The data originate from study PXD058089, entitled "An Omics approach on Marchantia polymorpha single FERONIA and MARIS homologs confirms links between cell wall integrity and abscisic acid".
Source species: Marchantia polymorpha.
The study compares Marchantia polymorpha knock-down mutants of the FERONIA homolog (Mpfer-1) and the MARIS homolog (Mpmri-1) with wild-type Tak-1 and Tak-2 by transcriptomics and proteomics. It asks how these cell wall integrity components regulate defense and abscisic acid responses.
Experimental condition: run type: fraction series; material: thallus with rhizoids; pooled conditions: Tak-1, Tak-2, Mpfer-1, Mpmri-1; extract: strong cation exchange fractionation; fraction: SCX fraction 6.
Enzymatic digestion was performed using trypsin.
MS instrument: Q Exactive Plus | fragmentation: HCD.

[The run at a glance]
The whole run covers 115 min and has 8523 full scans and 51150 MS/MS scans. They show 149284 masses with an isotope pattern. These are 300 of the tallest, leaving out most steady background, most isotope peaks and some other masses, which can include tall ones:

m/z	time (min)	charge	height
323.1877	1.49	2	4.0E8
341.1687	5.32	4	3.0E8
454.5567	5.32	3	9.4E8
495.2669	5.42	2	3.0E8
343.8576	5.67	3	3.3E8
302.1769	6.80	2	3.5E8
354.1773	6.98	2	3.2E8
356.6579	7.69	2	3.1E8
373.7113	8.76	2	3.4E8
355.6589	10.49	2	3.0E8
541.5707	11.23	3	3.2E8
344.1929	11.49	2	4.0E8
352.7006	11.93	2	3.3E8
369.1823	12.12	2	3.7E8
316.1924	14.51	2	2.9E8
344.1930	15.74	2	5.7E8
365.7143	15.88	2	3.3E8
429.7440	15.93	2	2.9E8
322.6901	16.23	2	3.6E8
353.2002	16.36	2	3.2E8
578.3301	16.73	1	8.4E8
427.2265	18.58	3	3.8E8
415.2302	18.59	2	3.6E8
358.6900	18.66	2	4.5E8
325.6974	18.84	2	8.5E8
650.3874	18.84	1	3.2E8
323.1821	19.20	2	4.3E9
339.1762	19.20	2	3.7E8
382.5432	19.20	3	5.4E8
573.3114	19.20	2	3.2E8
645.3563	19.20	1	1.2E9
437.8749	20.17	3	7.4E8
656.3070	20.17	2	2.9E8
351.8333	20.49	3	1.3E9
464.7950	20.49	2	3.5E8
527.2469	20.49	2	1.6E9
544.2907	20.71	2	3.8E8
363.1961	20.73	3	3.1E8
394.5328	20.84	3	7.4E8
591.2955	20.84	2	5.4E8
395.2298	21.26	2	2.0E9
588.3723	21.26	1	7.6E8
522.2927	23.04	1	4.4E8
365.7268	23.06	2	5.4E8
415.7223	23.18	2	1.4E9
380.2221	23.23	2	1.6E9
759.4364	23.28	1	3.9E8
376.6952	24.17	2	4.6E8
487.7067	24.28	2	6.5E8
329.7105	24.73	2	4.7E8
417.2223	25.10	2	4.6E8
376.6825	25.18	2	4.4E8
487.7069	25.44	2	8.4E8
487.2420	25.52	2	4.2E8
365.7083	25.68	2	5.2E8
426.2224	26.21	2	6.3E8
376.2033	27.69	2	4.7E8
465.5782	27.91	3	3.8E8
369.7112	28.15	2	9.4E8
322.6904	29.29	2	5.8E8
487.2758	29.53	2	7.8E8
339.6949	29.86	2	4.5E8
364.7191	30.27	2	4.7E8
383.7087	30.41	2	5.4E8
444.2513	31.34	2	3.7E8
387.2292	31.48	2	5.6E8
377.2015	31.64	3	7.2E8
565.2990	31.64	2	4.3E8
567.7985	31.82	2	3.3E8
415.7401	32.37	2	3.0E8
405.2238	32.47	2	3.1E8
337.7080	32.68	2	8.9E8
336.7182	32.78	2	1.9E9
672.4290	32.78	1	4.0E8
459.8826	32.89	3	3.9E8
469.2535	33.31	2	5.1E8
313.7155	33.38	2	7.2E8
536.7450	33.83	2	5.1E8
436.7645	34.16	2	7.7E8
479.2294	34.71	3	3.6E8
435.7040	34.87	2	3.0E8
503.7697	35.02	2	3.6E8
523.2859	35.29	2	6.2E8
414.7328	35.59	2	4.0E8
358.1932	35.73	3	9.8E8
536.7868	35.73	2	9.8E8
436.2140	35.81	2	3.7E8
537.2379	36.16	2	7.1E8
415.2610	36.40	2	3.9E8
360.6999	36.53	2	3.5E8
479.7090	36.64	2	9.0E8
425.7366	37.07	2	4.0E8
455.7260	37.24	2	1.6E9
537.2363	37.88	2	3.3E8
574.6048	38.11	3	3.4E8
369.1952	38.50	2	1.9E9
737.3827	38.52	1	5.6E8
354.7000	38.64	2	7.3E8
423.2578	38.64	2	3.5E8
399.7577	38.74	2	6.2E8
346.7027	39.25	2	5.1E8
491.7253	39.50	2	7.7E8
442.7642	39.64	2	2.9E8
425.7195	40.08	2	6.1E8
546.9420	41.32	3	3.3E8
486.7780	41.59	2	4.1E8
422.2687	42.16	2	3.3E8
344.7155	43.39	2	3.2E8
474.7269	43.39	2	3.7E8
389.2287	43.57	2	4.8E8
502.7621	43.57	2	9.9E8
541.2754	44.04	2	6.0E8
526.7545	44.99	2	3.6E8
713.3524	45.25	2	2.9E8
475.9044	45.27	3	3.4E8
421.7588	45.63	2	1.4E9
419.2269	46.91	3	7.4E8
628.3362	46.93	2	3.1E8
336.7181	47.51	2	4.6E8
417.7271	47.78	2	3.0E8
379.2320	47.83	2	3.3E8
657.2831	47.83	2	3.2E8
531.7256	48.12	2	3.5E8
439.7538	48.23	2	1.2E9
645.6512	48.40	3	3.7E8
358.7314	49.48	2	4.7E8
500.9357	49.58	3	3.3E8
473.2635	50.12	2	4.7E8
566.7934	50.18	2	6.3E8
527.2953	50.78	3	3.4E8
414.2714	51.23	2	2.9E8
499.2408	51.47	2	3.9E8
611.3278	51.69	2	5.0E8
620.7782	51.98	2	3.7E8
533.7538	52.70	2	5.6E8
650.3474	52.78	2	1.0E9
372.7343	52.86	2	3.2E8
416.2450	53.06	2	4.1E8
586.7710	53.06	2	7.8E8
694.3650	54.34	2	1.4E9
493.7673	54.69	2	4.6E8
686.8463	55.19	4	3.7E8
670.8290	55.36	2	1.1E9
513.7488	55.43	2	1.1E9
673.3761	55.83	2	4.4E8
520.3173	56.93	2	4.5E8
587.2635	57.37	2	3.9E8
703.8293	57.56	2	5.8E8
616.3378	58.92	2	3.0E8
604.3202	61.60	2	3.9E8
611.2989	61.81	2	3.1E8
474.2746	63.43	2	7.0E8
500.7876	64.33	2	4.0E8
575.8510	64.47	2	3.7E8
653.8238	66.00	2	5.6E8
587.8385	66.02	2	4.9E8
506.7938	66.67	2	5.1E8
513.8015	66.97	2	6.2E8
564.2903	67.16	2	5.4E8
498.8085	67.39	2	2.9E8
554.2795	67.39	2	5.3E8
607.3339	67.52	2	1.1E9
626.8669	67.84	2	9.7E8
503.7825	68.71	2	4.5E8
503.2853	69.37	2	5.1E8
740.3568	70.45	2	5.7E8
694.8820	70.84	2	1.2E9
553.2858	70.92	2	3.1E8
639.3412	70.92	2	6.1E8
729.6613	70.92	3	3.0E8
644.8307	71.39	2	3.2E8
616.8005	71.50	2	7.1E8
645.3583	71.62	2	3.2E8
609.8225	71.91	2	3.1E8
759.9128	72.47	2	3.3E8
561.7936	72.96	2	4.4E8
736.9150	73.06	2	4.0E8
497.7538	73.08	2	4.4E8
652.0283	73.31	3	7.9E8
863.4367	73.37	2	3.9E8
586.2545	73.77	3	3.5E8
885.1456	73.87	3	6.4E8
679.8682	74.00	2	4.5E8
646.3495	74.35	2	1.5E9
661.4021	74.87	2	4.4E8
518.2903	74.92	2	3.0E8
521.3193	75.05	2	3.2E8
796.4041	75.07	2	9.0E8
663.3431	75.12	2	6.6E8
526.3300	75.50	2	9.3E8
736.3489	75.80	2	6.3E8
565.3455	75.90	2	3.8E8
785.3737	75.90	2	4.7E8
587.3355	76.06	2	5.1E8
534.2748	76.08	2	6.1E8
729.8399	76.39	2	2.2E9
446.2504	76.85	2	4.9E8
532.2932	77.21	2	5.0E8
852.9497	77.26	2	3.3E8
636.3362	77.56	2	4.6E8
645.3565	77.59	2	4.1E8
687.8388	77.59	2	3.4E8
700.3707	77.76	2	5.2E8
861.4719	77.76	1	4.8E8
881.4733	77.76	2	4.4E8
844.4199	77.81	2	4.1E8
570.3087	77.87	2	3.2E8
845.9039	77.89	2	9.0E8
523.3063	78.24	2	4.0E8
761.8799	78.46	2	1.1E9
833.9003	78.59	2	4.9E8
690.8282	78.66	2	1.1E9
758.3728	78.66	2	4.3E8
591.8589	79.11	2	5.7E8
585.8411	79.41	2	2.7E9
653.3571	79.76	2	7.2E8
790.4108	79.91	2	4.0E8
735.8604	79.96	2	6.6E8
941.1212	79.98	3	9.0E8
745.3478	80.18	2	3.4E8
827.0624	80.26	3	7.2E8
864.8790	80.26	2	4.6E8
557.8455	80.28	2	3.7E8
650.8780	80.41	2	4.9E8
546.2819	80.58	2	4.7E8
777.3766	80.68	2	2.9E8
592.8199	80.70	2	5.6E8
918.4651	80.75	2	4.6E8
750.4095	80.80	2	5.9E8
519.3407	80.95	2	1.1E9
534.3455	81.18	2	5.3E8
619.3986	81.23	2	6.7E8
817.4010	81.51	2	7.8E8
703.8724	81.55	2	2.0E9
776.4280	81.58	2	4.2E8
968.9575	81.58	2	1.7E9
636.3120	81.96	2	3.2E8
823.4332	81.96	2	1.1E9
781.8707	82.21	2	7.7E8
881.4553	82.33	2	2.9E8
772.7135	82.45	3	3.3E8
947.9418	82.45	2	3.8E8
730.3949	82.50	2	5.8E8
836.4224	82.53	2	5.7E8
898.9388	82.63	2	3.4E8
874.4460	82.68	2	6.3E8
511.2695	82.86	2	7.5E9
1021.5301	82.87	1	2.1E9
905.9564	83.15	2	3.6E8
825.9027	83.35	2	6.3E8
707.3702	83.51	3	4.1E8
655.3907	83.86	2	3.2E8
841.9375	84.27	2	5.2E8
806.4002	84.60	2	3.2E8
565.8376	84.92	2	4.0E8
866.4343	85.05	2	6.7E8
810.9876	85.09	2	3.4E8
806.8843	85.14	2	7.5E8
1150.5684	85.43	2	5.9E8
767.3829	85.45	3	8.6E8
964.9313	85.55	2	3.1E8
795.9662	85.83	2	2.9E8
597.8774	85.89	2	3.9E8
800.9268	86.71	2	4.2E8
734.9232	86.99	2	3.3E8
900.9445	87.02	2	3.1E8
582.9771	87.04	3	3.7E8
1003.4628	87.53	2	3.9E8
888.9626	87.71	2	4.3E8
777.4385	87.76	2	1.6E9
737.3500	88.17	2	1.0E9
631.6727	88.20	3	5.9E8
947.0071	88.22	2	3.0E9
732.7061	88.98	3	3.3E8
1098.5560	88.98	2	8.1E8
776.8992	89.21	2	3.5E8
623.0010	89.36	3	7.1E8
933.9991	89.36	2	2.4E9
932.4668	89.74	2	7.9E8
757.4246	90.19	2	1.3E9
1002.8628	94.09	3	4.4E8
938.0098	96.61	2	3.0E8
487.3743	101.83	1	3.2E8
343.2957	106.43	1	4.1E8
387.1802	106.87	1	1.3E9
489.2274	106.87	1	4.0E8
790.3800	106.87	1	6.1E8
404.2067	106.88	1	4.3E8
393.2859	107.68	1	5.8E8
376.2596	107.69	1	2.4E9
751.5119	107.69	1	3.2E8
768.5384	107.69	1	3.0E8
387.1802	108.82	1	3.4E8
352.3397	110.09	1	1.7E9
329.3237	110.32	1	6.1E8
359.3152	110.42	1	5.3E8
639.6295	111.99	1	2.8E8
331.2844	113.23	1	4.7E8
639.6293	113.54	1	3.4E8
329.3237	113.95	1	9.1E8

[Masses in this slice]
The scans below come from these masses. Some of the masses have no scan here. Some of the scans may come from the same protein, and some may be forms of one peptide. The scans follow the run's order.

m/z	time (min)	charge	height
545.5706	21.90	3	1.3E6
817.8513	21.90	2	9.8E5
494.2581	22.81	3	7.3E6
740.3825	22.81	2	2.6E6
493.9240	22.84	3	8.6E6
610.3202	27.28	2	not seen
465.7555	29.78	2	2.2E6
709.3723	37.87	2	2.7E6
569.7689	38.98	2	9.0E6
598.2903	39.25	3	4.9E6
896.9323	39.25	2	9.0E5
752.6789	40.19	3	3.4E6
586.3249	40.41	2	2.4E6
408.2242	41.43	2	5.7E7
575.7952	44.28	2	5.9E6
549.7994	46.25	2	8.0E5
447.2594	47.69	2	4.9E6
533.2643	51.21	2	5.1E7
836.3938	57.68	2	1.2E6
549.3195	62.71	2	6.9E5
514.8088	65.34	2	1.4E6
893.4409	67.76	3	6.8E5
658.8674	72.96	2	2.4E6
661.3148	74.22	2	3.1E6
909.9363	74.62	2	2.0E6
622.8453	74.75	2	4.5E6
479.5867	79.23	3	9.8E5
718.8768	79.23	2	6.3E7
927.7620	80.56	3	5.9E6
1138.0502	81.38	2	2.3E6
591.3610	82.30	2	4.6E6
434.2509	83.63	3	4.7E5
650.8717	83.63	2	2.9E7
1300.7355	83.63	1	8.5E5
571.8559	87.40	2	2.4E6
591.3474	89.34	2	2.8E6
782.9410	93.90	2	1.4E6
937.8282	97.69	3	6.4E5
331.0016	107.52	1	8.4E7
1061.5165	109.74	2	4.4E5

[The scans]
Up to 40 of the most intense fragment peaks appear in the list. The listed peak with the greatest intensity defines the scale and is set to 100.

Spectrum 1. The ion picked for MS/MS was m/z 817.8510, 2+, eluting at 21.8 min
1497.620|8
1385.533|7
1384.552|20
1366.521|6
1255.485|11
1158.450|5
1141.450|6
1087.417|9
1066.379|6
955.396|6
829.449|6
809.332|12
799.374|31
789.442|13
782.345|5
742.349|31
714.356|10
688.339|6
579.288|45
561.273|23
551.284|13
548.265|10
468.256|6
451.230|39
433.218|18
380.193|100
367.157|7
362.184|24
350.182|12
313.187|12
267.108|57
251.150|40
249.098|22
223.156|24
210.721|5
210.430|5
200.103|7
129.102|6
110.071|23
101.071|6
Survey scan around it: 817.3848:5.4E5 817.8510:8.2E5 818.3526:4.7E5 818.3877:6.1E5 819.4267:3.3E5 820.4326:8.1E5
ID: HLENGEYEDANSEK
Match confidence: 0.99
Lower-ranked matches: none
From: PH domain-containing protein (AXG93_2528s1070, A0A176WR14)
Interpreted peaks:
110.071,immonium H
129.102,y(1)-H2O
223.156,a(2)
251.150,b(2)
362.184,b(3)-H2O
380.193,b(3)
548.265,y(5)
809.332,precursor-NH3^2+
955.396,y(8)
1087.417,b(9)
1141.450,y(10)
1158.450,b(10)
1255.485,y(11)
1366.521,y(12)-H2O
1384.552,y(12)
1497.620,y(13)

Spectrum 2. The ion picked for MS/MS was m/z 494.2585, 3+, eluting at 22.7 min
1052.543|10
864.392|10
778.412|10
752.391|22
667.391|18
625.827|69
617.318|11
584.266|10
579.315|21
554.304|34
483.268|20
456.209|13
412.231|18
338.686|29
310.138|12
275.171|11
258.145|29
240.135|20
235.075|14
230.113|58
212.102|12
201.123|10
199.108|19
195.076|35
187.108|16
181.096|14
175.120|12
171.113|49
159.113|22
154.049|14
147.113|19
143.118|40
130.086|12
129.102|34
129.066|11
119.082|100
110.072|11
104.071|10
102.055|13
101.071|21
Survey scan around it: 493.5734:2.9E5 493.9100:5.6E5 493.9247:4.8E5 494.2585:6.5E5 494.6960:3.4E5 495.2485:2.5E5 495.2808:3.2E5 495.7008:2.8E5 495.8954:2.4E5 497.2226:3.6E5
ID: TQPTEQQLAAHQK picked at isotope +1
Match confidence: 0.99
Lower-ranked matches: none
From: SEC7 domain-containing protein (AXG93_2446s1170, A0A176W8N8)
Interpreted peaks:
101.071,immonium Q
102.055,immonium E
110.072,immonium H
129.102,y(1)-H2O
130.086,y(1)-NH3
147.113,y(1)
212.102,b(2)-H2O
230.113,b(2)
258.145,y(2)-NH3
275.171,y(2)
310.138,b(3)-NH3
412.231,y(3)
456.209,QPTE internal
483.268,y(4)
554.304,y(5)
584.266,PTEQQ internal
617.318,y(11)-NH3^2+
625.827,y(11)^2+
667.391,y(6)
1052.543,y(9)

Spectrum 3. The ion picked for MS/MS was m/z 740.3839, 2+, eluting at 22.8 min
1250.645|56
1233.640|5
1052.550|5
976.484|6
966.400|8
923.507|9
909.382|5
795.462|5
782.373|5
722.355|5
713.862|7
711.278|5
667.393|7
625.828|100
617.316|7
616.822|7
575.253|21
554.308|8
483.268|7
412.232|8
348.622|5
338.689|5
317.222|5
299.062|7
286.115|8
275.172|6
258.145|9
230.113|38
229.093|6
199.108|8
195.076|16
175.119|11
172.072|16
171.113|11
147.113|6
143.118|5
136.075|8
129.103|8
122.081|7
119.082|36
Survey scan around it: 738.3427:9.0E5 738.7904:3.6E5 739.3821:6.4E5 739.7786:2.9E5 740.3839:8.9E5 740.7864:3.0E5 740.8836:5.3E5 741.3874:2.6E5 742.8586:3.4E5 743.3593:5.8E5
ID: TQPTEQQLAAHQK
Match confidence: 0.99
Lower-ranked matches: none
From: SEC7 domain-containing protein (AXG93_2446s1170, A0A176W8N8)
Interpreted peaks:
129.103,y(1)-H2O
147.113,y(1)
171.113,PT-CO internal
199.108,PT internal
230.113,b(2)
258.145,y(2)-NH3
275.172,y(2)
412.232,y(3)
483.268,y(4)
554.308,y(5)
616.822,y(11)-H2O^2+
617.316,y(11)-NH3^2+
625.828,y(11)^2+
667.393,y(6)
923.507,y(8)
1052.550,y(9)
1250.645,y(11)

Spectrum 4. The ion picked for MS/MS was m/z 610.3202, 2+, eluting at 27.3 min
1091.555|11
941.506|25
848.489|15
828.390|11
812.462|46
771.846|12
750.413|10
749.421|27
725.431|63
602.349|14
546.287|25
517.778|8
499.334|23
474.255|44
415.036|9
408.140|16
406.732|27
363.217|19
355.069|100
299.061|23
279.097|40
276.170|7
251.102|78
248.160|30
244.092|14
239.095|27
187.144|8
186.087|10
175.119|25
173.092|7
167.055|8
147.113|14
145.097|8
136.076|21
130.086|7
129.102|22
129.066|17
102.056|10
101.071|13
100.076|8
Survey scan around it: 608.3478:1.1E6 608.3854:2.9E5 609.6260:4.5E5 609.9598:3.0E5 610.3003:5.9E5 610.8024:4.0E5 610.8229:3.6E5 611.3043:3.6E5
ID: GAGGEVFKPETK
Match confidence: 0.99
Lower-ranked matches: none
From: SEC7 domain-containing protein (AXG93_2446s1170, A0A176W8N8)
Interpreted peaks:
101.071,a(2)
102.056,immonium E
129.066,b(2)
129.102,y(1)-H2O
130.086,y(1)-NH3
147.113,y(1)
186.087,b(3)
244.092,GGE internal
248.160,y(2)
474.255,y(4)
517.778,y(9)^2+
546.287,y(10)^2+
602.349,y(5)
749.421,y(6)
848.489,y(7)

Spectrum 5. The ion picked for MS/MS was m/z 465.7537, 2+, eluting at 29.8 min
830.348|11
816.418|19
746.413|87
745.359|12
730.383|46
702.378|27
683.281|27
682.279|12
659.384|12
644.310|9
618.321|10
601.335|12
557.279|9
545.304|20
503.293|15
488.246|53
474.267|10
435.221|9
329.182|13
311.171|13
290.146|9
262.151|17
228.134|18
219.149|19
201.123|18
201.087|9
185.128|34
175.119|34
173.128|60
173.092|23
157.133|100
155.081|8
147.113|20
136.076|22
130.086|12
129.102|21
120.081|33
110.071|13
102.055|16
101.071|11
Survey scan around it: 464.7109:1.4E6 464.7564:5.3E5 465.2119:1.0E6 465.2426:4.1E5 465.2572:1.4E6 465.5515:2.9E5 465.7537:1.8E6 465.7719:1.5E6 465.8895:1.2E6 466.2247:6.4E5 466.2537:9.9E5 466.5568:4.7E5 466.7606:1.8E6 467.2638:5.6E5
ID: SLGQAGEIR
Match confidence: 0.98
Lower-ranked matches: none
From: RAP domain-containing protein (AXG93_2415s1150, A0A176VXB7)
Interpreted peaks:
101.071,immonium Q
102.055,immonium E
173.128,a(2)
175.119,y(1)
201.123,b(2)
474.267,y(4)
545.304,y(5)
730.383,y(7)
Probably mixed in: AISGVQTVR, charge 2, m/z 465.77; its peaks: b(2) 185.128, b(4) 329.182, y(4) 503.293, y(6) 659.384, y(7) 746.413

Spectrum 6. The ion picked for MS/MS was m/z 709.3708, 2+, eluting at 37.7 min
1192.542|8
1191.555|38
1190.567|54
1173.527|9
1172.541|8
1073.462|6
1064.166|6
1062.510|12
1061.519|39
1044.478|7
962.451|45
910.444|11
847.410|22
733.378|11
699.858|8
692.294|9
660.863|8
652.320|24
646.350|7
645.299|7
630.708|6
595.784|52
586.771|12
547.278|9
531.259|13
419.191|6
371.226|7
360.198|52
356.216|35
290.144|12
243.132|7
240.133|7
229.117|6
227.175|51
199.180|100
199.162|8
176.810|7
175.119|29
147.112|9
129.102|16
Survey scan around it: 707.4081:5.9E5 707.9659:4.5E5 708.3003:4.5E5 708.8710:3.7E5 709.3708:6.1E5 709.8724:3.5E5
ID: IIEVDNSVKEDR picked at isotope +1
Match confidence: 0.99
Lower-ranked matches: none
From: Translocon Sec61/SecY plug domain-containing protein (AXG93_3256s1600, A0A176VKI9)
Interpreted peaks:
175.119,y(1)
199.180,a(2)
227.175,b(2)
229.117,EV internal
243.132,IE internal
290.144,y(2)
356.216,b(3)
419.191,y(3)
531.259,y(9)^2+
547.278,y(4)
586.771,y(10)-H2O^2+
595.784,y(10)^2+
646.350,y(5)
652.320,y(11)^2+
699.858,precursor-H2O^2+
733.378,y(6)
847.410,y(7)
962.451,y(8)
1044.478,y(9)-NH3
1061.519,y(9)
1172.541,y(10)-H2O
1173.527,y(10)-NH3
1190.567,y(10)

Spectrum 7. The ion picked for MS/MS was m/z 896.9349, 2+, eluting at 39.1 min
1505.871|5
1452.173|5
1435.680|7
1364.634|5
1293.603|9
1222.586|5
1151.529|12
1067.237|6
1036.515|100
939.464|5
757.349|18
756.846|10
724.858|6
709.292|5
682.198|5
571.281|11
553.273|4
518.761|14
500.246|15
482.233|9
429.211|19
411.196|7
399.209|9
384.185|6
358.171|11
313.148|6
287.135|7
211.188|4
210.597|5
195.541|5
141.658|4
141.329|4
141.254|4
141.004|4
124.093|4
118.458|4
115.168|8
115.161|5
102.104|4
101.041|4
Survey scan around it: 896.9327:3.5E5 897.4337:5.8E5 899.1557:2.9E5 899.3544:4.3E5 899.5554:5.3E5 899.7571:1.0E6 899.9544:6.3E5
ID: ASGAAAAAADPPGSALDHSR
Match confidence: 0.90
Lower-ranked matches: none
From: non-specific serine/threonine protein kinase (AXG93_3444s1000, A0A176VZE2)
Interpreted peaks:
287.135,b(4)
313.148,PGSA internal
358.171,b(5)
399.209,y(3)
411.196,b(6)-H2O
429.211,b(6)
482.233,b(7)-H2O
500.246,b(7)
518.761,y(10)^2+
553.273,b(8)-H2O
571.281,b(8)
757.349,b(10)
939.464,y(9)
1036.515,y(10)
1151.529,y(11)
1222.586,y(12)
1293.603,y(13)
1364.634,y(14)
1435.680,y(15)

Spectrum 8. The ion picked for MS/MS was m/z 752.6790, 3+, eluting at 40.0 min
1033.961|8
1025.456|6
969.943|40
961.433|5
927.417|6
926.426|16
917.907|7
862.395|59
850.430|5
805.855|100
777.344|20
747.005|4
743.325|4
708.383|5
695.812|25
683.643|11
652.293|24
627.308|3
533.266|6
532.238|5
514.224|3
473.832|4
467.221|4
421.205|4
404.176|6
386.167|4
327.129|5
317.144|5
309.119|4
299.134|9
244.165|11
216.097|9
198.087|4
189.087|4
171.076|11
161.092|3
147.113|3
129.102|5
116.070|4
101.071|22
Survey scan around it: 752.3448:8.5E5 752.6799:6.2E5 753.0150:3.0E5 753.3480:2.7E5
ID: STQSQLGYSPSGEERDEATGR picked at isotope +1
Match confidence: 0.99
Lower-ranked matches: none
From: SEC7 domain-containing protein (AXG93_2446s1170, A0A176W8N8)
Interpreted peaks:
101.071,immonium Q
161.092,a(2)
171.076,b(2)-H2O
189.087,b(2)
198.087,QS-H2O internal
216.097,QS internal
299.134,b(3)-H2O
317.144,b(3)
386.167,b(4)-H2O
404.176,b(4)
421.205,LGYS internal
467.221,y(8)^2+
514.224,b(5)-H2O
532.238,b(5)
533.266,y(5)
627.308,b(6)-H2O
652.293,y(12)^2+
695.812,y(13)^2+
777.344,y(14)^2+
805.855,y(15)^2+
862.395,y(16)^2+
926.426,y(17)^2+
961.433,y(18)-NH3^2+
969.943,y(18)^2+
1025.456,y(19)-NH3^2+
1033.961,y(19)^2+

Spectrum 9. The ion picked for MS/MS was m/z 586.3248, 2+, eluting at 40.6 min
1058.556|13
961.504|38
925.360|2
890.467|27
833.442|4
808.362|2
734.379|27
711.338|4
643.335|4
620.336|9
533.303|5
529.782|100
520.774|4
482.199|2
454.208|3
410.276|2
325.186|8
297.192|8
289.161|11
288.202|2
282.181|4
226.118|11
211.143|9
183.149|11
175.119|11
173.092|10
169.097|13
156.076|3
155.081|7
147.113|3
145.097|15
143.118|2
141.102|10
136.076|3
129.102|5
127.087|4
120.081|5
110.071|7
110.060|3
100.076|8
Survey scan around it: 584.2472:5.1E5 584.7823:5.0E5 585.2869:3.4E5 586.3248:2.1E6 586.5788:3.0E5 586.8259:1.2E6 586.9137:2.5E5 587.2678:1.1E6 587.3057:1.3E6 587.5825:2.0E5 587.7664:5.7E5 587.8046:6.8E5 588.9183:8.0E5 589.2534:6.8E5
ID: IPAGVNSGSTLR
Match confidence: 0.99
Lower-ranked matches: none
From: J domain-containing protein (MARPO_0030s0106, A0A2R6X8E2)
Interpreted peaks:
141.102,PA-CO internal
169.097,PA internal
175.119,y(1)
183.149,a(2)
211.143,b(2)
226.118,PAG internal
282.181,b(3)
288.202,y(2)
325.186,PAGV internal
520.774,y(11)-H2O^2+
529.782,y(11)^2+
533.303,y(5)
620.336,y(6)
734.379,y(7)
833.442,y(8)
890.467,y(9)
961.504,y(10)
1058.556,y(11)

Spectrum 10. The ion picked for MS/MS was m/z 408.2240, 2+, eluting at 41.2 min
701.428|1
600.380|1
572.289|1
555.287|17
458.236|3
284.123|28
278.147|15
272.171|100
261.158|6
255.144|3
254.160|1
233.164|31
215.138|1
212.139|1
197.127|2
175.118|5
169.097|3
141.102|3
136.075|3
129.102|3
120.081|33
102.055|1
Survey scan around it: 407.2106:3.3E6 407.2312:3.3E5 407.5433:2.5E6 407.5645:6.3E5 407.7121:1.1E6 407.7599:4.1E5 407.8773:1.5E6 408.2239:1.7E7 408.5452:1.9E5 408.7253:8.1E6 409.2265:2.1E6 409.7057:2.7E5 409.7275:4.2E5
ID: FLPADPR
Match confidence: 0.98
Lower-ranked matches: none
From: Glutathione S-transferase (AXG93_3846s1010, A0A176VKM0)
Interpreted peaks:
120.081,immonium F
141.102,PA-CO internal
169.097,PA internal
175.118,y(1)
233.164,a(2)
254.160,y(2)-H2O
255.144,y(2)-NH3
261.158,b(2)
272.171,y(2)
278.147,y(5)^2+
284.123,PAD internal
458.236,y(4)
555.287,y(5)

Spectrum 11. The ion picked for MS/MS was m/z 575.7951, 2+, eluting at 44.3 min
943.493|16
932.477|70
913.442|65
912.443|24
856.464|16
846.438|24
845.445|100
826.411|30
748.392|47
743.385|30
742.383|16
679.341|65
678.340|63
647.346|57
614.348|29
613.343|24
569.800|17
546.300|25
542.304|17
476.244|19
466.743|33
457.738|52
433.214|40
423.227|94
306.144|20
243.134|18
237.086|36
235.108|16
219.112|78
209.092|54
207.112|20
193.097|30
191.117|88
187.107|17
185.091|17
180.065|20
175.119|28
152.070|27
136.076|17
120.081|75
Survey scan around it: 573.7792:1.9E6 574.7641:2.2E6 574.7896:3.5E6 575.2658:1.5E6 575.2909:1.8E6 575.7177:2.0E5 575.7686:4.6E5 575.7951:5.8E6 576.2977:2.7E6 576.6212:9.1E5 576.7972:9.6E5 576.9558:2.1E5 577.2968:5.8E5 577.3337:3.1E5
ID: AFSPTTINSGR
Match confidence: 0.99
Lower-ranked matches: none
From: Translocon Sec61/SecY plug domain-containing protein (AXG93_3256s1600, A0A176VKI9)
Interpreted peaks:
120.081,immonium F
175.119,y(1)
185.091,SP internal
191.117,a(2)
207.112,FS-CO internal
219.112,b(2)
235.108,FS internal
306.144,b(3)
423.227,y(8)^2+
433.214,y(4)
457.738,y(9)-H2O^2+
466.743,y(9)^2+
546.300,y(5)
647.346,y(6)
748.392,y(7)
845.445,y(8)
932.477,y(9)

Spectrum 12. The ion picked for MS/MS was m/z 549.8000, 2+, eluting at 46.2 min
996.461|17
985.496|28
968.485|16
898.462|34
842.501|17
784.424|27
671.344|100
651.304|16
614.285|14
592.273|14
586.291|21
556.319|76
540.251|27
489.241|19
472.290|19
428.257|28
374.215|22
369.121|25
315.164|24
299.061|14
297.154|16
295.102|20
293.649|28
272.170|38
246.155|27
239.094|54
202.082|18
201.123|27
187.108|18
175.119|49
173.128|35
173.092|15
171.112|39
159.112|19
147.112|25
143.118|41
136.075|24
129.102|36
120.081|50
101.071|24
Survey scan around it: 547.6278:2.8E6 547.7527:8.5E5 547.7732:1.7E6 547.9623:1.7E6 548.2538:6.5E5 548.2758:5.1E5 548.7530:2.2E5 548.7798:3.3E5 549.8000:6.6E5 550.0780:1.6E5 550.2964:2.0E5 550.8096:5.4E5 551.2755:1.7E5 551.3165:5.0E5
ID: LSNLDGAGVPR
Match confidence: 0.99
Lower-ranked matches: none
From: ZZ-type domain-containing protein (Mp_4g04480, A0AAF6B6B8)
Interpreted peaks:
173.128,a(2)
175.119,y(1)
201.123,b(2)
202.082,SN internal
272.170,y(2)
297.154,b(3)-H2O
315.164,b(3)
428.257,b(4)
556.319,y(6)
671.344,b(7)
784.424,y(8)
898.462,y(9)
968.485,y(10)-NH3
985.496,y(10)

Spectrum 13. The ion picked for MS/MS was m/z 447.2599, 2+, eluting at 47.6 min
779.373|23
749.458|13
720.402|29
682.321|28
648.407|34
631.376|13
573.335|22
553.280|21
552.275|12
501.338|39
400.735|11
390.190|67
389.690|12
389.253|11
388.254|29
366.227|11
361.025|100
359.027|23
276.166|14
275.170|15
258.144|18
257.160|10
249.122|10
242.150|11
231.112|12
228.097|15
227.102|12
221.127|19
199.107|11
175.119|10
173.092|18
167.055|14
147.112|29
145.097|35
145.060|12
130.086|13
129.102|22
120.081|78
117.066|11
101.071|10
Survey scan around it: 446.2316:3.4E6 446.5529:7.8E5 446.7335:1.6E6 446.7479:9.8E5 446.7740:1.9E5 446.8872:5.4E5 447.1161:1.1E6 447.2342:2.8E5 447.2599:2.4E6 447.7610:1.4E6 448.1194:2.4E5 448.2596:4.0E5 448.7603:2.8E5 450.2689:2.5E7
ID: GSTFILQK
Match confidence: 0.99
Lower-ranked matches: none
From: Plastid lipid-associated protein/fibrillin conserved domain-containing protein (Mp_1g23400, A0AAF6ATG1)
Interpreted peaks:
101.071,immonium Q
117.066,a(2)
120.081,immonium F
129.102,y(1)-H2O
130.086,y(1)-NH3
145.060,b(2)
147.112,y(1)
228.097,b(3)-H2O
257.160,y(2)-H2O
258.144,y(2)-NH3
275.170,y(2)
366.227,y(6)-H2O^2+
388.254,y(3)
501.338,y(4)
631.376,y(5)-NH3
648.407,y(5)
749.458,y(6)

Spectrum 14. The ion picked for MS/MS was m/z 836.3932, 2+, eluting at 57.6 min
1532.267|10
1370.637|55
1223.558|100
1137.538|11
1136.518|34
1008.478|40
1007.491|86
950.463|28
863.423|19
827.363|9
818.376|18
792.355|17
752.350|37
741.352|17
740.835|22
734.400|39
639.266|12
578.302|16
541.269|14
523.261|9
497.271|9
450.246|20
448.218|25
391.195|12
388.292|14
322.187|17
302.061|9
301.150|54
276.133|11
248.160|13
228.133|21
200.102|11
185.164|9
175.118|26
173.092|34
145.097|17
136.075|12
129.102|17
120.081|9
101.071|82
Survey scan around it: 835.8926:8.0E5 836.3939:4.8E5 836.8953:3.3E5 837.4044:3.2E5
ID: TAQFSEGSEGVQQFR picked at isotope +1
Match confidence: 0.99
Lower-ranked matches: none
From: JmjC domain-containing protein (Mp_5g06080, A0AAF6BFG3)
Interpreted peaks:
101.071,immonium Q
120.081,immonium F
145.097,a(2)
173.092,b(2)
175.118,y(1)
200.102,AQ internal
228.133,VQ internal
276.133,QF internal
301.150,b(3)
322.187,y(2)
448.218,b(4)
450.246,y(3)
578.302,y(4)
734.400,y(6)
740.835,y(13)-H2O^2+
827.363,precursor-NH3^2+
863.423,y(7)
950.463,y(8)
1007.491,y(9)
1136.518,y(10)
1223.558,y(11)
1370.637,y(12)

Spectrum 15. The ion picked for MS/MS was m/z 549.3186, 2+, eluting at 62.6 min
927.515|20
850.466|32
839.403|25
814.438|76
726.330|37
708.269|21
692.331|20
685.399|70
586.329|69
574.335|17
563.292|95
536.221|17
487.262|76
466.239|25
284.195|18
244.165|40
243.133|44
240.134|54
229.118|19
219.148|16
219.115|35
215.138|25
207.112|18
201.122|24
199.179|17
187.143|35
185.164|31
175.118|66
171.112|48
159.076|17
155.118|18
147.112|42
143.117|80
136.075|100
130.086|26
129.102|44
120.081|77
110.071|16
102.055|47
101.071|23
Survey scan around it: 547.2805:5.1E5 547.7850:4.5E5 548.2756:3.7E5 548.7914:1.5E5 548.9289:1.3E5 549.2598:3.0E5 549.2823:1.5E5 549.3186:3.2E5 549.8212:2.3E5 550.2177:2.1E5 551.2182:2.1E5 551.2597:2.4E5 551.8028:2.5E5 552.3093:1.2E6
ID: GIIEVVPNTR
Match confidence: 0.99
Lower-ranked matches: none
From: 1-phosphatidylinositol 4-kinase (AXG93_4586s1020, A0A176WFK7)
Interpreted peaks:
102.055,immonium E
143.117,a(2)
171.112,b(2)
175.118,y(1)
284.195,b(3)
487.262,y(4)
586.329,y(5)
685.399,y(6)
814.438,y(7)
927.515,y(8)

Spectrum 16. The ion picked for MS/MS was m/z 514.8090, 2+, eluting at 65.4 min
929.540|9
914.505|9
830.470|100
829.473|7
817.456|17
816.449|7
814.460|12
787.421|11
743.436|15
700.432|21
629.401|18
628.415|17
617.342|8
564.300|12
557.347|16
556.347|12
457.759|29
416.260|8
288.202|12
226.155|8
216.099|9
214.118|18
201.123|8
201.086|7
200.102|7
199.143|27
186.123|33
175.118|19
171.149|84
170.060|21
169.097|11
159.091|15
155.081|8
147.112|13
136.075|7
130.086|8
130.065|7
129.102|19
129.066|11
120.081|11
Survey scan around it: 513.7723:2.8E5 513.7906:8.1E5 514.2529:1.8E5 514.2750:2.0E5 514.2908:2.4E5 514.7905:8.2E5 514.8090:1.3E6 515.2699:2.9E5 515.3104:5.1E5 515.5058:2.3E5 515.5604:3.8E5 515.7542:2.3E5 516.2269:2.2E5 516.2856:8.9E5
ID: VVSDLVQLR
Match confidence: 0.99
Lower-ranked matches: none
From: 1-phosphatidylinositol 4-kinase (AXG93_4586s1020, A0A176WFK7)
Interpreted peaks:
171.149,a(2)
175.118,y(1)
199.143,b(2)
288.202,y(2)
416.260,y(3)
628.415,y(5)
743.436,y(6)
830.470,y(7)
929.540,y(8)

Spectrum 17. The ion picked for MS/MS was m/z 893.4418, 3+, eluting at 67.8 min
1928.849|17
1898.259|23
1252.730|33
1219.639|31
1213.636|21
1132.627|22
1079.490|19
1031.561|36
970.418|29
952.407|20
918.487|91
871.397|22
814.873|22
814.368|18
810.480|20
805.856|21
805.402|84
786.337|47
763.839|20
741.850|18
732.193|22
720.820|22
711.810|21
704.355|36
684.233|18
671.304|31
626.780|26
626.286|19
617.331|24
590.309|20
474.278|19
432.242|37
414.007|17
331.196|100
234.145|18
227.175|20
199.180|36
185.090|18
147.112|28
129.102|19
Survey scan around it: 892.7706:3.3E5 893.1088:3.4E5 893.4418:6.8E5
ID: YEHQLDPSPTTSTSTILTNASTPSK picked at isotope +2
Match confidence: 0.99
Lower-ranked matches: none
From: 1-phosphatidylinositol 4-kinase (AXG93_4586s1020, A0A176WFK7)
Interpreted peaks:
129.102,y(1)-H2O
147.112,y(1)
185.090,PS internal
199.180,IL-CO internal
227.175,IL internal
234.145,y(2)
331.196,y(3)
432.242,y(4)
590.309,y(6)
626.286,b(11)-H2O^2+
626.780,b(11)-NH3^2+
671.304,b(5)
704.355,y(7)
720.820,b(13)-NH3^2+
763.839,b(14)-H2O^2+
786.337,b(6)
805.402,y(8)
814.368,b(15)-H2O^2+
814.873,b(15)-H2O^2+ M+1
871.397,b(16)-NH3^2+
918.487,y(9)
952.407,b(8)-H2O
970.418,b(8)
1031.561,y(10)
1132.627,y(11)
1219.639,y(12)

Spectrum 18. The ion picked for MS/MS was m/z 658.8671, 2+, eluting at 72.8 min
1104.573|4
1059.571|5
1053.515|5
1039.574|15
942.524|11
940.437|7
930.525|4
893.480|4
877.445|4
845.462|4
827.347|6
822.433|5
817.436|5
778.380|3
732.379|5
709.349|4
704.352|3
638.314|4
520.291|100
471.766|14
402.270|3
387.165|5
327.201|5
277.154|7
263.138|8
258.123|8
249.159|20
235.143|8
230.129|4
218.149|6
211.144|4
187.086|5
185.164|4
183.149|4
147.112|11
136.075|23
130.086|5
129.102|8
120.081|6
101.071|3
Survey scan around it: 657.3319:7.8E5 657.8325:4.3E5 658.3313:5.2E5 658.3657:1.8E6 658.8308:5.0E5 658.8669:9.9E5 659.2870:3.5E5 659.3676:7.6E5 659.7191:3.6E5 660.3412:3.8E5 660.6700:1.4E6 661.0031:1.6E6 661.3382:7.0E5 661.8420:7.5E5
ID: IVNLVETAQMAK
Match confidence: 0.90
Lower-ranked matches: none
From: HMA domain-containing protein (AXG93_4492s1050, A0A176W751)
Interpreted peaks:
101.071,immonium Q
129.102,y(1)-H2O
130.086,y(1)-NH3
147.112,y(1)
185.164,a(2)
218.149,y(2)
327.201,b(3)
778.380,y(7)
877.445,y(8)
1104.573,y(10)

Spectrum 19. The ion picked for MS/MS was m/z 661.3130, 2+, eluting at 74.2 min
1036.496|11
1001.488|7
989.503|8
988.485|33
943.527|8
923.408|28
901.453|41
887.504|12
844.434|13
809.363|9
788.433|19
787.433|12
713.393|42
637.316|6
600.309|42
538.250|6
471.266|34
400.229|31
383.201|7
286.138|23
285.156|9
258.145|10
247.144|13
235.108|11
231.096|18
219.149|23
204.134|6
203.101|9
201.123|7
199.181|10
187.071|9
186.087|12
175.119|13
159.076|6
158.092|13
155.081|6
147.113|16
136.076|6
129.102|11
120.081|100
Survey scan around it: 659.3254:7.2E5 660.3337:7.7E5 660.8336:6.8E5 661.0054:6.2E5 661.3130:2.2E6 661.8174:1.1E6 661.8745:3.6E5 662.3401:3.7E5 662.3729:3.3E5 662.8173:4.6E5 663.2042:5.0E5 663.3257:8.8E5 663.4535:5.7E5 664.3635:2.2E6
ID: ADFSGMLEAPGAR
Match confidence: 0.99
Lower-ranked matches: none
From: Serpin domain-containing protein (AXG93_4003s1110, A0A176W913)
Interpreted peaks:
120.081,immonium F
155.081,PG internal
158.092,y(1)-NH3
159.076,a(2)
175.119,y(1)
187.071,b(2)
235.108,FS internal
383.201,y(4)-NH3
400.229,y(4)
471.266,y(5)
600.309,y(6)
713.393,y(7)
844.434,y(8)
901.453,y(9)
988.485,y(10)

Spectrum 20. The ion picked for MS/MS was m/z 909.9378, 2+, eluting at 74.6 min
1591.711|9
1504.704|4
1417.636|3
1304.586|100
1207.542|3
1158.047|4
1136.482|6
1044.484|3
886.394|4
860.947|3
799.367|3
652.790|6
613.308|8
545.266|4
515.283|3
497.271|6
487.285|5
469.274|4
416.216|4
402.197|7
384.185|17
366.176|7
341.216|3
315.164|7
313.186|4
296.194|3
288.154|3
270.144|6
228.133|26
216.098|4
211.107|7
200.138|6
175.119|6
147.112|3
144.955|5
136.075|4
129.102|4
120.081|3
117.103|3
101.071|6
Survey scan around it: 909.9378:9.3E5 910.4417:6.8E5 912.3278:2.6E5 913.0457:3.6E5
ID: VQSSIPASYSADYFQR
Match confidence: 0.99
Lower-ranked matches: none
From: Hepatocellular carcinoma-associated antigen 59 domain-containing protein (AXG93_2508s1010, A0A176WD31)
Interpreted peaks:
101.071,immonium Q
120.081,immonium F
136.075,immonium Y
175.119,y(1)
200.138,a(2)
211.107,b(2)-NH3
216.098,QS internal
228.133,b(2)
270.144,SSI-H2O internal
288.154,SSI internal
315.164,b(3)
384.185,b(4)-H2O
402.197,b(4)
416.216,QSSI internal
487.285,a(5)
497.271,b(5)-H2O
515.283,b(5)
613.308,y(4)
652.790,y(11)^2+
799.367,y(6)
886.394,y(7)
1136.482,y(9)
1207.542,y(10)
1304.586,y(11)
1504.704,y(13)
1591.711,y(14)

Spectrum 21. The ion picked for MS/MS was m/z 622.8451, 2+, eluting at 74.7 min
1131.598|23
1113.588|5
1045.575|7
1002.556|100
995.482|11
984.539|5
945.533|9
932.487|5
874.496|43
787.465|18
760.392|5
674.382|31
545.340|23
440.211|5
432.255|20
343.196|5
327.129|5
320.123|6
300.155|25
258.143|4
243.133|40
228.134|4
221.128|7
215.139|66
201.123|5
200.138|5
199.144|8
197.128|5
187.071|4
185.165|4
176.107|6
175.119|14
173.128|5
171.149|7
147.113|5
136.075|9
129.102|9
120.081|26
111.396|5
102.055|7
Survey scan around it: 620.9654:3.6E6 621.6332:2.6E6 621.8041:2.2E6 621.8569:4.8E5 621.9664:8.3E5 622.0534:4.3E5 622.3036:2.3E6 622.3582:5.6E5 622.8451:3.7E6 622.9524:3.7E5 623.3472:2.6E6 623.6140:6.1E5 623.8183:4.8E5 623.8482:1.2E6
ID: IEGASLELGSLR
Match confidence: 0.99
Lower-ranked matches: none
From: Plastid lipid-associated protein/fibrillin conserved domain-containing protein (Mp_1g23400, A0AAF6ATG1)
Interpreted peaks:
102.055,immonium E
173.128,SL-CO internal
175.119,y(1)
187.071,EG internal
201.123,SL internal
215.139,a(2)
243.133,b(2)
258.143,LGS internal
300.155,b(3)
432.255,y(4)
440.211,b(5)-H2O
545.340,y(5)
674.382,y(6)
787.465,y(7)
874.496,y(8)
945.533,y(9)
984.539,y(10)-H2O
1002.556,y(10)
1113.588,y(11)-H2O
1131.598,y(11)

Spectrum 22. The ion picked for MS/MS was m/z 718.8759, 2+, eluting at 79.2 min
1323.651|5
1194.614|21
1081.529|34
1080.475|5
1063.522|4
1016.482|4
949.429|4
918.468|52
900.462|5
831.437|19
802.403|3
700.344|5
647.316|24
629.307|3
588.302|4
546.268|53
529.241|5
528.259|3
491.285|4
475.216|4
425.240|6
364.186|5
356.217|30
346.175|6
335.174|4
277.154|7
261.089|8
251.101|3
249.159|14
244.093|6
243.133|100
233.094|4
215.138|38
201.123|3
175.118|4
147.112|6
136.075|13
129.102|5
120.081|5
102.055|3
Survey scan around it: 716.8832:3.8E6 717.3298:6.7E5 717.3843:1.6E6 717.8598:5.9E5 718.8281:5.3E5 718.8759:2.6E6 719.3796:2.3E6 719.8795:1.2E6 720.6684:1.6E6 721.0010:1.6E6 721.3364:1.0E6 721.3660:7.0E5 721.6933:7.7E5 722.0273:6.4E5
ID: IELYSLATPNGMK
Match confidence: 0.99
Lower-ranked matches: none
From: Glutathione S-transferase (AXG93_3846s1010, A0A176VKM0)
Interpreted peaks:
102.055,immonium E
129.102,y(1)-H2O
136.075,immonium Y
147.112,y(1)
201.123,SL internal
215.138,a(2)
243.133,b(2)
249.159,LY-CO internal
251.101,YS internal
277.154,LY internal
335.174,y(3)
346.175,LYS-H2O internal
356.217,b(3)
364.186,LYS internal
529.241,y(5)-NH3
546.268,y(5)
588.302,b(5)-H2O
629.307,y(6)-H2O
647.316,y(6)
700.344,y(7)-H2O
831.437,y(8)
900.462,y(9)-H2O
918.468,y(9)
1063.522,y(10)-H2O
1081.529,y(10)
1194.614,y(11)
1323.651,y(12)

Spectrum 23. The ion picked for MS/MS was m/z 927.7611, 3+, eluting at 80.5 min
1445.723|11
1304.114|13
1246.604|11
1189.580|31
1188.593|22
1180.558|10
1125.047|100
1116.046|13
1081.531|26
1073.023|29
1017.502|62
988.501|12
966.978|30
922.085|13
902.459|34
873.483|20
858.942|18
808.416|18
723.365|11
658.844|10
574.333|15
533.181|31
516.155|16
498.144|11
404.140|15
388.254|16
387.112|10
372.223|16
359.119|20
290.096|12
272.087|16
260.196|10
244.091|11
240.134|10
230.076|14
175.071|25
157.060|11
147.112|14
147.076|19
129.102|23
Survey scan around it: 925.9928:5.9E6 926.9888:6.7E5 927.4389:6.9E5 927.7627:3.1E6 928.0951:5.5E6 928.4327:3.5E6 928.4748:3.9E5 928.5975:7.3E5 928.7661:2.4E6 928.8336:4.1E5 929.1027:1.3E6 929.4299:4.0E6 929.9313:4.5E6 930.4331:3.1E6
ID: SSDNESQTESTGIEKAEDEGLWGALK
Match confidence: 0.99
Lower-ranked matches: none
From: J domain-containing protein (MARPO_0030s0106, A0A2R6X8E2)
Interpreted peaks:
129.102,y(1)-H2O
147.076,a(2)
147.112,y(1)
157.060,b(2)-H2O
175.071,b(2)
230.076,DN internal
244.091,NE internal
260.196,y(2)
272.087,b(3)-H2O
290.096,b(3)
359.119,DNE internal
387.112,b(4)-NH3
388.254,y(4)
404.140,b(4)
516.155,b(5)-NH3
533.181,b(5)
574.333,y(5)
658.844,y(12)^2+
723.365,y(13)^2+
808.416,y(15)^2+
858.942,y(16)^2+
873.483,y(8)
902.459,y(17)^2+
922.085,precursor-NH3^3+
966.978,y(18)^2+
988.501,y(9)
1017.502,y(19)^2+
1073.023,y(20)-NH3^2+
1081.531,y(20)^2+
1116.046,y(21)-H2O^2+
1125.047,y(21)^2+
1180.558,y(22)-H2O^2+
1188.593,y(11)
1304.114,y(24)^2+
1445.723,y(13)

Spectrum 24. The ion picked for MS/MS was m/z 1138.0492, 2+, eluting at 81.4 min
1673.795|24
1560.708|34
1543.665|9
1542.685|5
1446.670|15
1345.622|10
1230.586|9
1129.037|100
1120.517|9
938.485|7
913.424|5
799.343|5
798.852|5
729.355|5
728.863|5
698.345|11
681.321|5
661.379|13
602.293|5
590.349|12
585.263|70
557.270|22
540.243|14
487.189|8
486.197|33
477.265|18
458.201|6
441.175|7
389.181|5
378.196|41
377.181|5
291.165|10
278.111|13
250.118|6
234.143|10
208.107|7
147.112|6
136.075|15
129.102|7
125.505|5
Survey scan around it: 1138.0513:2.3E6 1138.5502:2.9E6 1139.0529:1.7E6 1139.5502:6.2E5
ID: QPYNVINTDYENYALVSGSK
Match confidence: 0.99
Lower-ranked matches: none
From: Lipocalin/cytosolic fatty-acid binding domain-containing protein (AXG93_2294s1110, A0A176WHH1)
Interpreted peaks:
129.102,y(1)-H2O
136.075,immonium Y
147.112,y(1)
208.107,b(2)-H2O
234.143,y(2)
250.118,YN-CO internal
278.111,YN internal
291.165,y(3)
377.181,YNV internal
378.196,y(4)
389.181,b(3)
477.265,y(5)
486.197,b(4)-NH3
585.263,b(5)-NH3
590.349,y(6)
602.293,b(5)
661.379,y(7)
698.345,b(6)-NH3
938.485,y(9)
1129.037,precursor-H2O^2+
1230.586,y(11)
1345.622,y(12)
1446.670,y(13)
1560.708,y(14)
1673.795,y(15)

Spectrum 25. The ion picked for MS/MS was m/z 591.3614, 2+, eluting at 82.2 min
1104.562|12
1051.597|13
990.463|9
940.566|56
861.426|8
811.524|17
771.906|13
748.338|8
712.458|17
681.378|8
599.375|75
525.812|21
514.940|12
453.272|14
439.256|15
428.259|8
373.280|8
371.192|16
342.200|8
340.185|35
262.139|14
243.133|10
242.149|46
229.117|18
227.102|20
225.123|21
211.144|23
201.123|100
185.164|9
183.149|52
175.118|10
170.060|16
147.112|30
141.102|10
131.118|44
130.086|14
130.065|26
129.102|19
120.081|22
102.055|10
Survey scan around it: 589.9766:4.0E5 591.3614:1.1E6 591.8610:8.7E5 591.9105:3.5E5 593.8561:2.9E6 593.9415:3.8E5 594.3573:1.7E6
ID: LQEVIPELLK
Match confidence: 0.99
Lower-ranked matches: none
From: SEC7 domain-containing protein (AXG93_2446s1170, A0A176W8N8)
Interpreted peaks:
102.055,immonium E
129.102,y(1)-H2O
130.086,y(1)-NH3
147.112,y(1)
225.123,b(2)-NH3
242.149,b(2)
340.185,IPE internal
342.200,EVI internal
371.192,b(3)
373.280,y(3)
439.256,EVIP internal
453.272,IPEL internal
525.812,y(9)-H2O^2+
599.375,y(5)
712.458,y(6)
811.524,y(7)
940.566,y(8)
1051.597,y(9)-NH3

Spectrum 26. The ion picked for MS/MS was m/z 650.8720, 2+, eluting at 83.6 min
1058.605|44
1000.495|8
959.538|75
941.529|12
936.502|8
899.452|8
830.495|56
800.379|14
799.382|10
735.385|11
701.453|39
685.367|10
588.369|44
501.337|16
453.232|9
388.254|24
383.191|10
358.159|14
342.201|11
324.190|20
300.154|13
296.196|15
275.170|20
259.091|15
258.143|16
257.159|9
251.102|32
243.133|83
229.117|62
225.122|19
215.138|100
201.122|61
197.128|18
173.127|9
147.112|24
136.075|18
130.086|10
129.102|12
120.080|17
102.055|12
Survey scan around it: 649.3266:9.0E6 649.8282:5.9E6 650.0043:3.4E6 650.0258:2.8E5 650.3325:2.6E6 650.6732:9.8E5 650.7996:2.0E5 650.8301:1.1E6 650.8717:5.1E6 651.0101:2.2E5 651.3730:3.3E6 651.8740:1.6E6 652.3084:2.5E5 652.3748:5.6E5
ID: ELVEELSLLQK
Match confidence: 0.99
Lower-ranked matches: none
From: J domain-containing protein (MARPO_0030s0106, A0A2R6X8E2)
Interpreted peaks:
102.055,a(1)
129.102,y(1)-H2O
130.086,y(1)-NH3
147.112,y(1)
173.127,LS-CO internal
201.122,LS internal
215.138,a(2)
225.122,b(2)-H2O
229.117,VE internal
243.133,b(2)
257.159,y(2)-H2O
258.143,y(2)-NH3
259.091,EE internal
275.170,y(2)
324.190,b(3)-H2O
342.201,b(3)
358.159,VEE internal
388.254,y(3)
453.232,b(4)-H2O
501.337,y(4)
588.369,y(5)
701.453,y(6)
830.495,y(7)
941.529,y(8)-H2O
959.538,y(8)
1058.605,y(9)

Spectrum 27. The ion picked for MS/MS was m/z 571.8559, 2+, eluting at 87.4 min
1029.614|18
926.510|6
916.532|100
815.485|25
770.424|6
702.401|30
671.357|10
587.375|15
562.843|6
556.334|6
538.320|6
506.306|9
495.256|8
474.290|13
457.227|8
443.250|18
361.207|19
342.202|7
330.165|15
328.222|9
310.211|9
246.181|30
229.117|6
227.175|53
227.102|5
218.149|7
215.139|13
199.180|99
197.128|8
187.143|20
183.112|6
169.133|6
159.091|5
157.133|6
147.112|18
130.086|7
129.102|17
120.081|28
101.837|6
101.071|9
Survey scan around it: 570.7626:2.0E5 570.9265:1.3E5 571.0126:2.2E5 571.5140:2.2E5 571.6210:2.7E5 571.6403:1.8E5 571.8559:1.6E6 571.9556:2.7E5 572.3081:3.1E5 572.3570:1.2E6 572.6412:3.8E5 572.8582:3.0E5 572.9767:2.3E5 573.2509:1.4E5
ID: ILTLDIIDVK
Match confidence: 0.99
Lower-ranked matches: none
From: SEC7 domain-containing protein (AXG93_2446s1170, A0A176W8N8)
Interpreted peaks:
129.102,y(1)-H2O
130.086,y(1)-NH3
147.112,y(1)
187.143,LT-CO internal
197.128,LT-H2O internal
199.180,a(2)
215.139,LT internal
227.175,b(2)
229.117,LD internal
246.181,y(2)
310.211,b(3)-H2O
328.222,b(3)
330.165,TLD internal
342.202,LDI internal
361.207,y(3)
443.250,LTLD internal
457.227,DIID internal
474.290,y(4)
506.306,y(9)-H2O^2+
538.320,b(5)-H2O
556.334,b(5)
562.843,precursor-H2O^2+
587.375,y(5)
702.401,y(6)
815.485,y(7)
916.532,y(8)
1029.614,y(9)

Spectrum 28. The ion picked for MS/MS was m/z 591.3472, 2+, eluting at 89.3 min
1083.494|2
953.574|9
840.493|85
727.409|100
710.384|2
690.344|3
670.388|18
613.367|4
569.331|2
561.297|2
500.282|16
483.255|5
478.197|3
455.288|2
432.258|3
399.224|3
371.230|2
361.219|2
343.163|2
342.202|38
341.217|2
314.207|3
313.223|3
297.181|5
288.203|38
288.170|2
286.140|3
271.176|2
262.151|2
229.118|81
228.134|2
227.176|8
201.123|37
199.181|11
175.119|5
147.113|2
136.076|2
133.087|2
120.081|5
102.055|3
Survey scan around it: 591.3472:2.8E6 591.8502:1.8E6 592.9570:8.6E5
ID: DLILGGLPDLR
Match confidence: 0.99
Lower-ranked matches: none
From: Uncharacterized protein (AXG93_3756s1090, A0A176VGN0)
Interpreted peaks:
175.119,y(1)
199.181,LI-CO internal
201.123,a(2)
227.176,LI internal
228.134,LGG internal
229.118,b(2)
271.176,y(2)-NH3
288.203,y(2)
314.207,a(3)
341.217,ILGG internal
342.202,b(3)
455.288,b(4)
483.255,y(4)-NH3
500.282,y(4)
569.331,b(6)
613.367,y(5)
670.388,y(6)
710.384,y(7)-NH3
727.409,y(7)
840.493,y(8)
953.574,y(9)

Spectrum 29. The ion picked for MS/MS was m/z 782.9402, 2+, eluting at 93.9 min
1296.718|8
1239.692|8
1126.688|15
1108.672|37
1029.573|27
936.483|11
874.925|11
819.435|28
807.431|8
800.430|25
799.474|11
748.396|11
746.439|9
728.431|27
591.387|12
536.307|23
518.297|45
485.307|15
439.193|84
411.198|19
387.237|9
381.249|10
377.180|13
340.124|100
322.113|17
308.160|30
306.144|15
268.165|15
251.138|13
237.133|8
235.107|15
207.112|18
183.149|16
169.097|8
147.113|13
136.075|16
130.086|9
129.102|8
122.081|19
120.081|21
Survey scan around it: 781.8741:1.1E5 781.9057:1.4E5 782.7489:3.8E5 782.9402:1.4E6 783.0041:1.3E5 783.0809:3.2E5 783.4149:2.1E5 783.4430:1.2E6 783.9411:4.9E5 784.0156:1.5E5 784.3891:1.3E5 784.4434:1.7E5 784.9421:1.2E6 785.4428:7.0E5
ID: no confident match

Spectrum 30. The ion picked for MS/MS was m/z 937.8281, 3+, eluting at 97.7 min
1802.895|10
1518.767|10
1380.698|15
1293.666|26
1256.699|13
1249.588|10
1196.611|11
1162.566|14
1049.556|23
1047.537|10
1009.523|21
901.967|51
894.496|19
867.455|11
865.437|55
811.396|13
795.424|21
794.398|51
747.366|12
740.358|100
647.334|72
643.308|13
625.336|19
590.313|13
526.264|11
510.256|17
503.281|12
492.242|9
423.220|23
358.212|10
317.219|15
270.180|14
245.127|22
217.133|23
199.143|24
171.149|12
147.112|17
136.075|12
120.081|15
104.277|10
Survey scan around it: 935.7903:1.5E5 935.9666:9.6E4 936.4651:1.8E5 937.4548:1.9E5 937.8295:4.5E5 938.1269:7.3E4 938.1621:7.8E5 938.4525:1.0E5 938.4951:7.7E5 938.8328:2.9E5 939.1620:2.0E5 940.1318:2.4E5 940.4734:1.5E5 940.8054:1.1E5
ID: VVAPPPAYVDPPLDSPFLAAFGSGEGLK
Match confidence: 0.99
Lower-ranked matches: none
From: RAP domain-containing protein (AXG93_2415s1150, A0A176VXB7)
Interpreted peaks:
120.081,immonium F
136.075,immonium Y
147.112,y(1)
171.149,a(2)
199.143,b(2)
217.133,PF-CO internal
245.127,PF internal
270.180,b(3)
317.219,y(3)
358.212,PFL internal
423.220,DPPL internal
503.281,y(5)
510.256,PPLDS internal
526.264,PPPAY internal
590.313,y(6)
643.308,PPAYVD internal
647.334,y(7)
794.398,y(8)
795.424,b(8)
865.437,y(9)
894.496,b(9)
901.967,y(18)^2+
1009.523,b(10)
1049.556,y(11)
1196.611,y(12)
1293.666,y(13)
1380.698,y(14)
1518.767,b(15)
1802.895,y(18)

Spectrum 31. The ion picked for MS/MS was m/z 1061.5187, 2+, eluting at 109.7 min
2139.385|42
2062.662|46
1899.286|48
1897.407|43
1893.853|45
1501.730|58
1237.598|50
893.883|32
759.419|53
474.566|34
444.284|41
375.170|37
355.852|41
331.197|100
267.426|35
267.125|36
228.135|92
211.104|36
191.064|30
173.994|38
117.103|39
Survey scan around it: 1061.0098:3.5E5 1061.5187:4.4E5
ID: no peptide assigned

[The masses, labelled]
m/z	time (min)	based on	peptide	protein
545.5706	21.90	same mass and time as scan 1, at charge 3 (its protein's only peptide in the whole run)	HLENGEYEDANSEK	PH domain-containing protein (A0A176WR14) (rests on one peptide)
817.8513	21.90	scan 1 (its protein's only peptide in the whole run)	HLENGEYEDANSEK	PH domain-containing protein (A0A176WR14) (rests on one peptide)
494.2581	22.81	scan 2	TQPTEQQLAAHQK picked at isotope +1	SEC7 domain-containing protein (A0A176W8N8)
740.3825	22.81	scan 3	TQPTEQQLAAHQK	SEC7 domain-containing protein (A0A176W8N8)
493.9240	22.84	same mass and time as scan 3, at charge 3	TQPTEQQLAAHQK	SEC7 domain-containing protein (A0A176W8N8)
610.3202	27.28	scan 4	GAGGEVFKPETK	SEC7 domain-containing protein (A0A176W8N8)
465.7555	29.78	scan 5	SLGQAGEIR	RAP domain-containing protein (A0A176VXB7)
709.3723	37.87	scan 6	IIEVDNSVKEDR picked at isotope +1	Translocon Sec61/SecY plug domain-containing protein (A0A176VKI9)
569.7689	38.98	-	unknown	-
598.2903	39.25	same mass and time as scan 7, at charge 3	ASGAAAAAADPPGSALDHSR	non-specific serine/threonine protein kinase (A0A176VZE2)
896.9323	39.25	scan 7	ASGAAAAAADPPGSALDHSR	non-specific serine/threonine protein kinase (A0A176VZE2)
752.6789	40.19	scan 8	STQSQLGYSPSGEERDEATGR picked at isotope +1	SEC7 domain-containing protein (A0A176W8N8)
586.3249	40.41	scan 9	IPAGVNSGSTLR	J domain-containing protein (A0A2R6X8E2)
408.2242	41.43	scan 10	FLPADPR	Glutathione S-transferase (A0A176VKM0)
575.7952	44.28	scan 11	AFSPTTINSGR	Translocon Sec61/SecY plug domain-containing protein (A0A176VKI9)
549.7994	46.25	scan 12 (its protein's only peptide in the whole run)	LSNLDGAGVPR	ZZ-type domain-containing protein (A0AAF6B6B8) (rests on one peptide)
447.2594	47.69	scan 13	GSTFILQK	Plastid lipid-associated protein/fibrillin conserved domain-containing protein (A0AAF6ATG1)
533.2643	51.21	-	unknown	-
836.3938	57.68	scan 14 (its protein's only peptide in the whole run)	TAQFSEGSEGVQQFR picked at isotope +1	JmjC domain-containing protein (A0AAF6BFG3) (rests on one peptide)
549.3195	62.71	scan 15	GIIEVVPNTR	1-phosphatidylinositol 4-kinase (A0A176WFK7)
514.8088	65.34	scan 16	VVSDLVQLR	1-phosphatidylinositol 4-kinase (A0A176WFK7)
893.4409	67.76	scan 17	YEHQLDPSPTTSTSTILTNASTPSK picked at isotope +2	1-phosphatidylinositol 4-kinase (A0A176WFK7)
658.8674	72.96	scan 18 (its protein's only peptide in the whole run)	IVNLVETAQMAK	HMA domain-containing protein (A0A176W751) (rests on one peptide)
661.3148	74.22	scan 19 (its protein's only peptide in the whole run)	ADFSGMLEAPGAR	Serpin domain-containing protein (A0A176W913) (rests on one peptide)
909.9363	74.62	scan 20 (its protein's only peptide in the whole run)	VQSSIPASYSADYFQR	Hepatocellular carcinoma-associated antigen 59 domain-containing protein (A0A176WD31) (rests on one peptide)
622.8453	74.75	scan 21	IEGASLELGSLR	Plastid lipid-associated protein/fibrillin conserved domain-containing protein (A0AAF6ATG1)
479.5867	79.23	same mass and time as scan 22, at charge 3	IELYSLATPNGMK	Glutathione S-transferase (A0A176VKM0)
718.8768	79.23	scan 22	IELYSLATPNGMK	Glutathione S-transferase (A0A176VKM0)
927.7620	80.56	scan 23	SSDNESQTESTGIEKAEDEGLWGALK	J domain-containing protein (A0A2R6X8E2)
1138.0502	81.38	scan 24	QPYNVINTDYENYALVSGSK	Lipocalin/cytosolic fatty-acid binding domain-containing protein (A0A176WHH1)
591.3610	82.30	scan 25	LQEVIPELLK	SEC7 domain-containing protein (A0A176W8N8)
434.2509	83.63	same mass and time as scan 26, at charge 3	ELVEELSLLQK	J domain-containing protein (A0A2R6X8E2)
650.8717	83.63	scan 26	ELVEELSLLQK	J domain-containing protein (A0A2R6X8E2)
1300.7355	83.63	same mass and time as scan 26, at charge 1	ELVEELSLLQK	J domain-containing protein (A0A2R6X8E2)
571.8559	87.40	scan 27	ILTLDIIDVK	SEC7 domain-containing protein (A0A176W8N8)
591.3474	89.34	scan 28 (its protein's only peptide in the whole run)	DLILGGLPDLR	Uncharacterized protein (A0A176VGN0) (rests on one peptide)
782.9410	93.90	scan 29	unknown	-
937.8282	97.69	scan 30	VVAPPPAYVDPPLDSPFLAAFGSGEGLK	RAP domain-containing protein (A0A176VXB7)
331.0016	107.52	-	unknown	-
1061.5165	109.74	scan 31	unknown	-

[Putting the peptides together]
- Scans 2, 3, 4, 8, 25 and 27: 5 peptides of SEC7 domain-containing protein (AXG93_2446s1170, A0A176W8N8). These scans cover residues 4-24, 128-137, 1013-1025, 1275-1286 and 1428-1437 of its 1523 residues.
- Scans 5 and 30: 2 peptides of RAP domain-containing protein (AXG93_2415s1150, A0A176VXB7). These scans cover residues 244-271 and 282-290 of its 757 residues.
- Scans 6 and 11: 2 peptides of Translocon Sec61/SecY plug domain-containing protein (AXG93_3256s1600, A0A176VKI9). These scans cover residues 102-113 and 199-209 of its 478 residues.
- Scans 9, 23 and 26: 3 peptides of J domain-containing protein (MARPO_0030s0106, A0A2R6X8E2). These scans cover residues 387-398, 511-521 and 557-582 of its 600 residues.
- Scans 10 and 22: 2 peptides of Glutathione S-transferase (AXG93_3846s1010, A0A176VKM0). These scans cover residues 55-67 and 138-144 of its 268 residues.
- Scans 13 and 21: 2 peptides of Plastid lipid-associated protein/fibrillin conserved domain-containing protein (Mp_1g23400, A0AAF6ATG1). These scans cover residues 259-266 and 373-384 of its 421 residues.
- Scans 15, 16 and 17: 3 peptides of 1-phosphatidylinositol 4-kinase (AXG93_4586s1020, A0A176WFK7). These scans cover residues 251-275, 351-359 and 1833-1842 of its 2045 residues.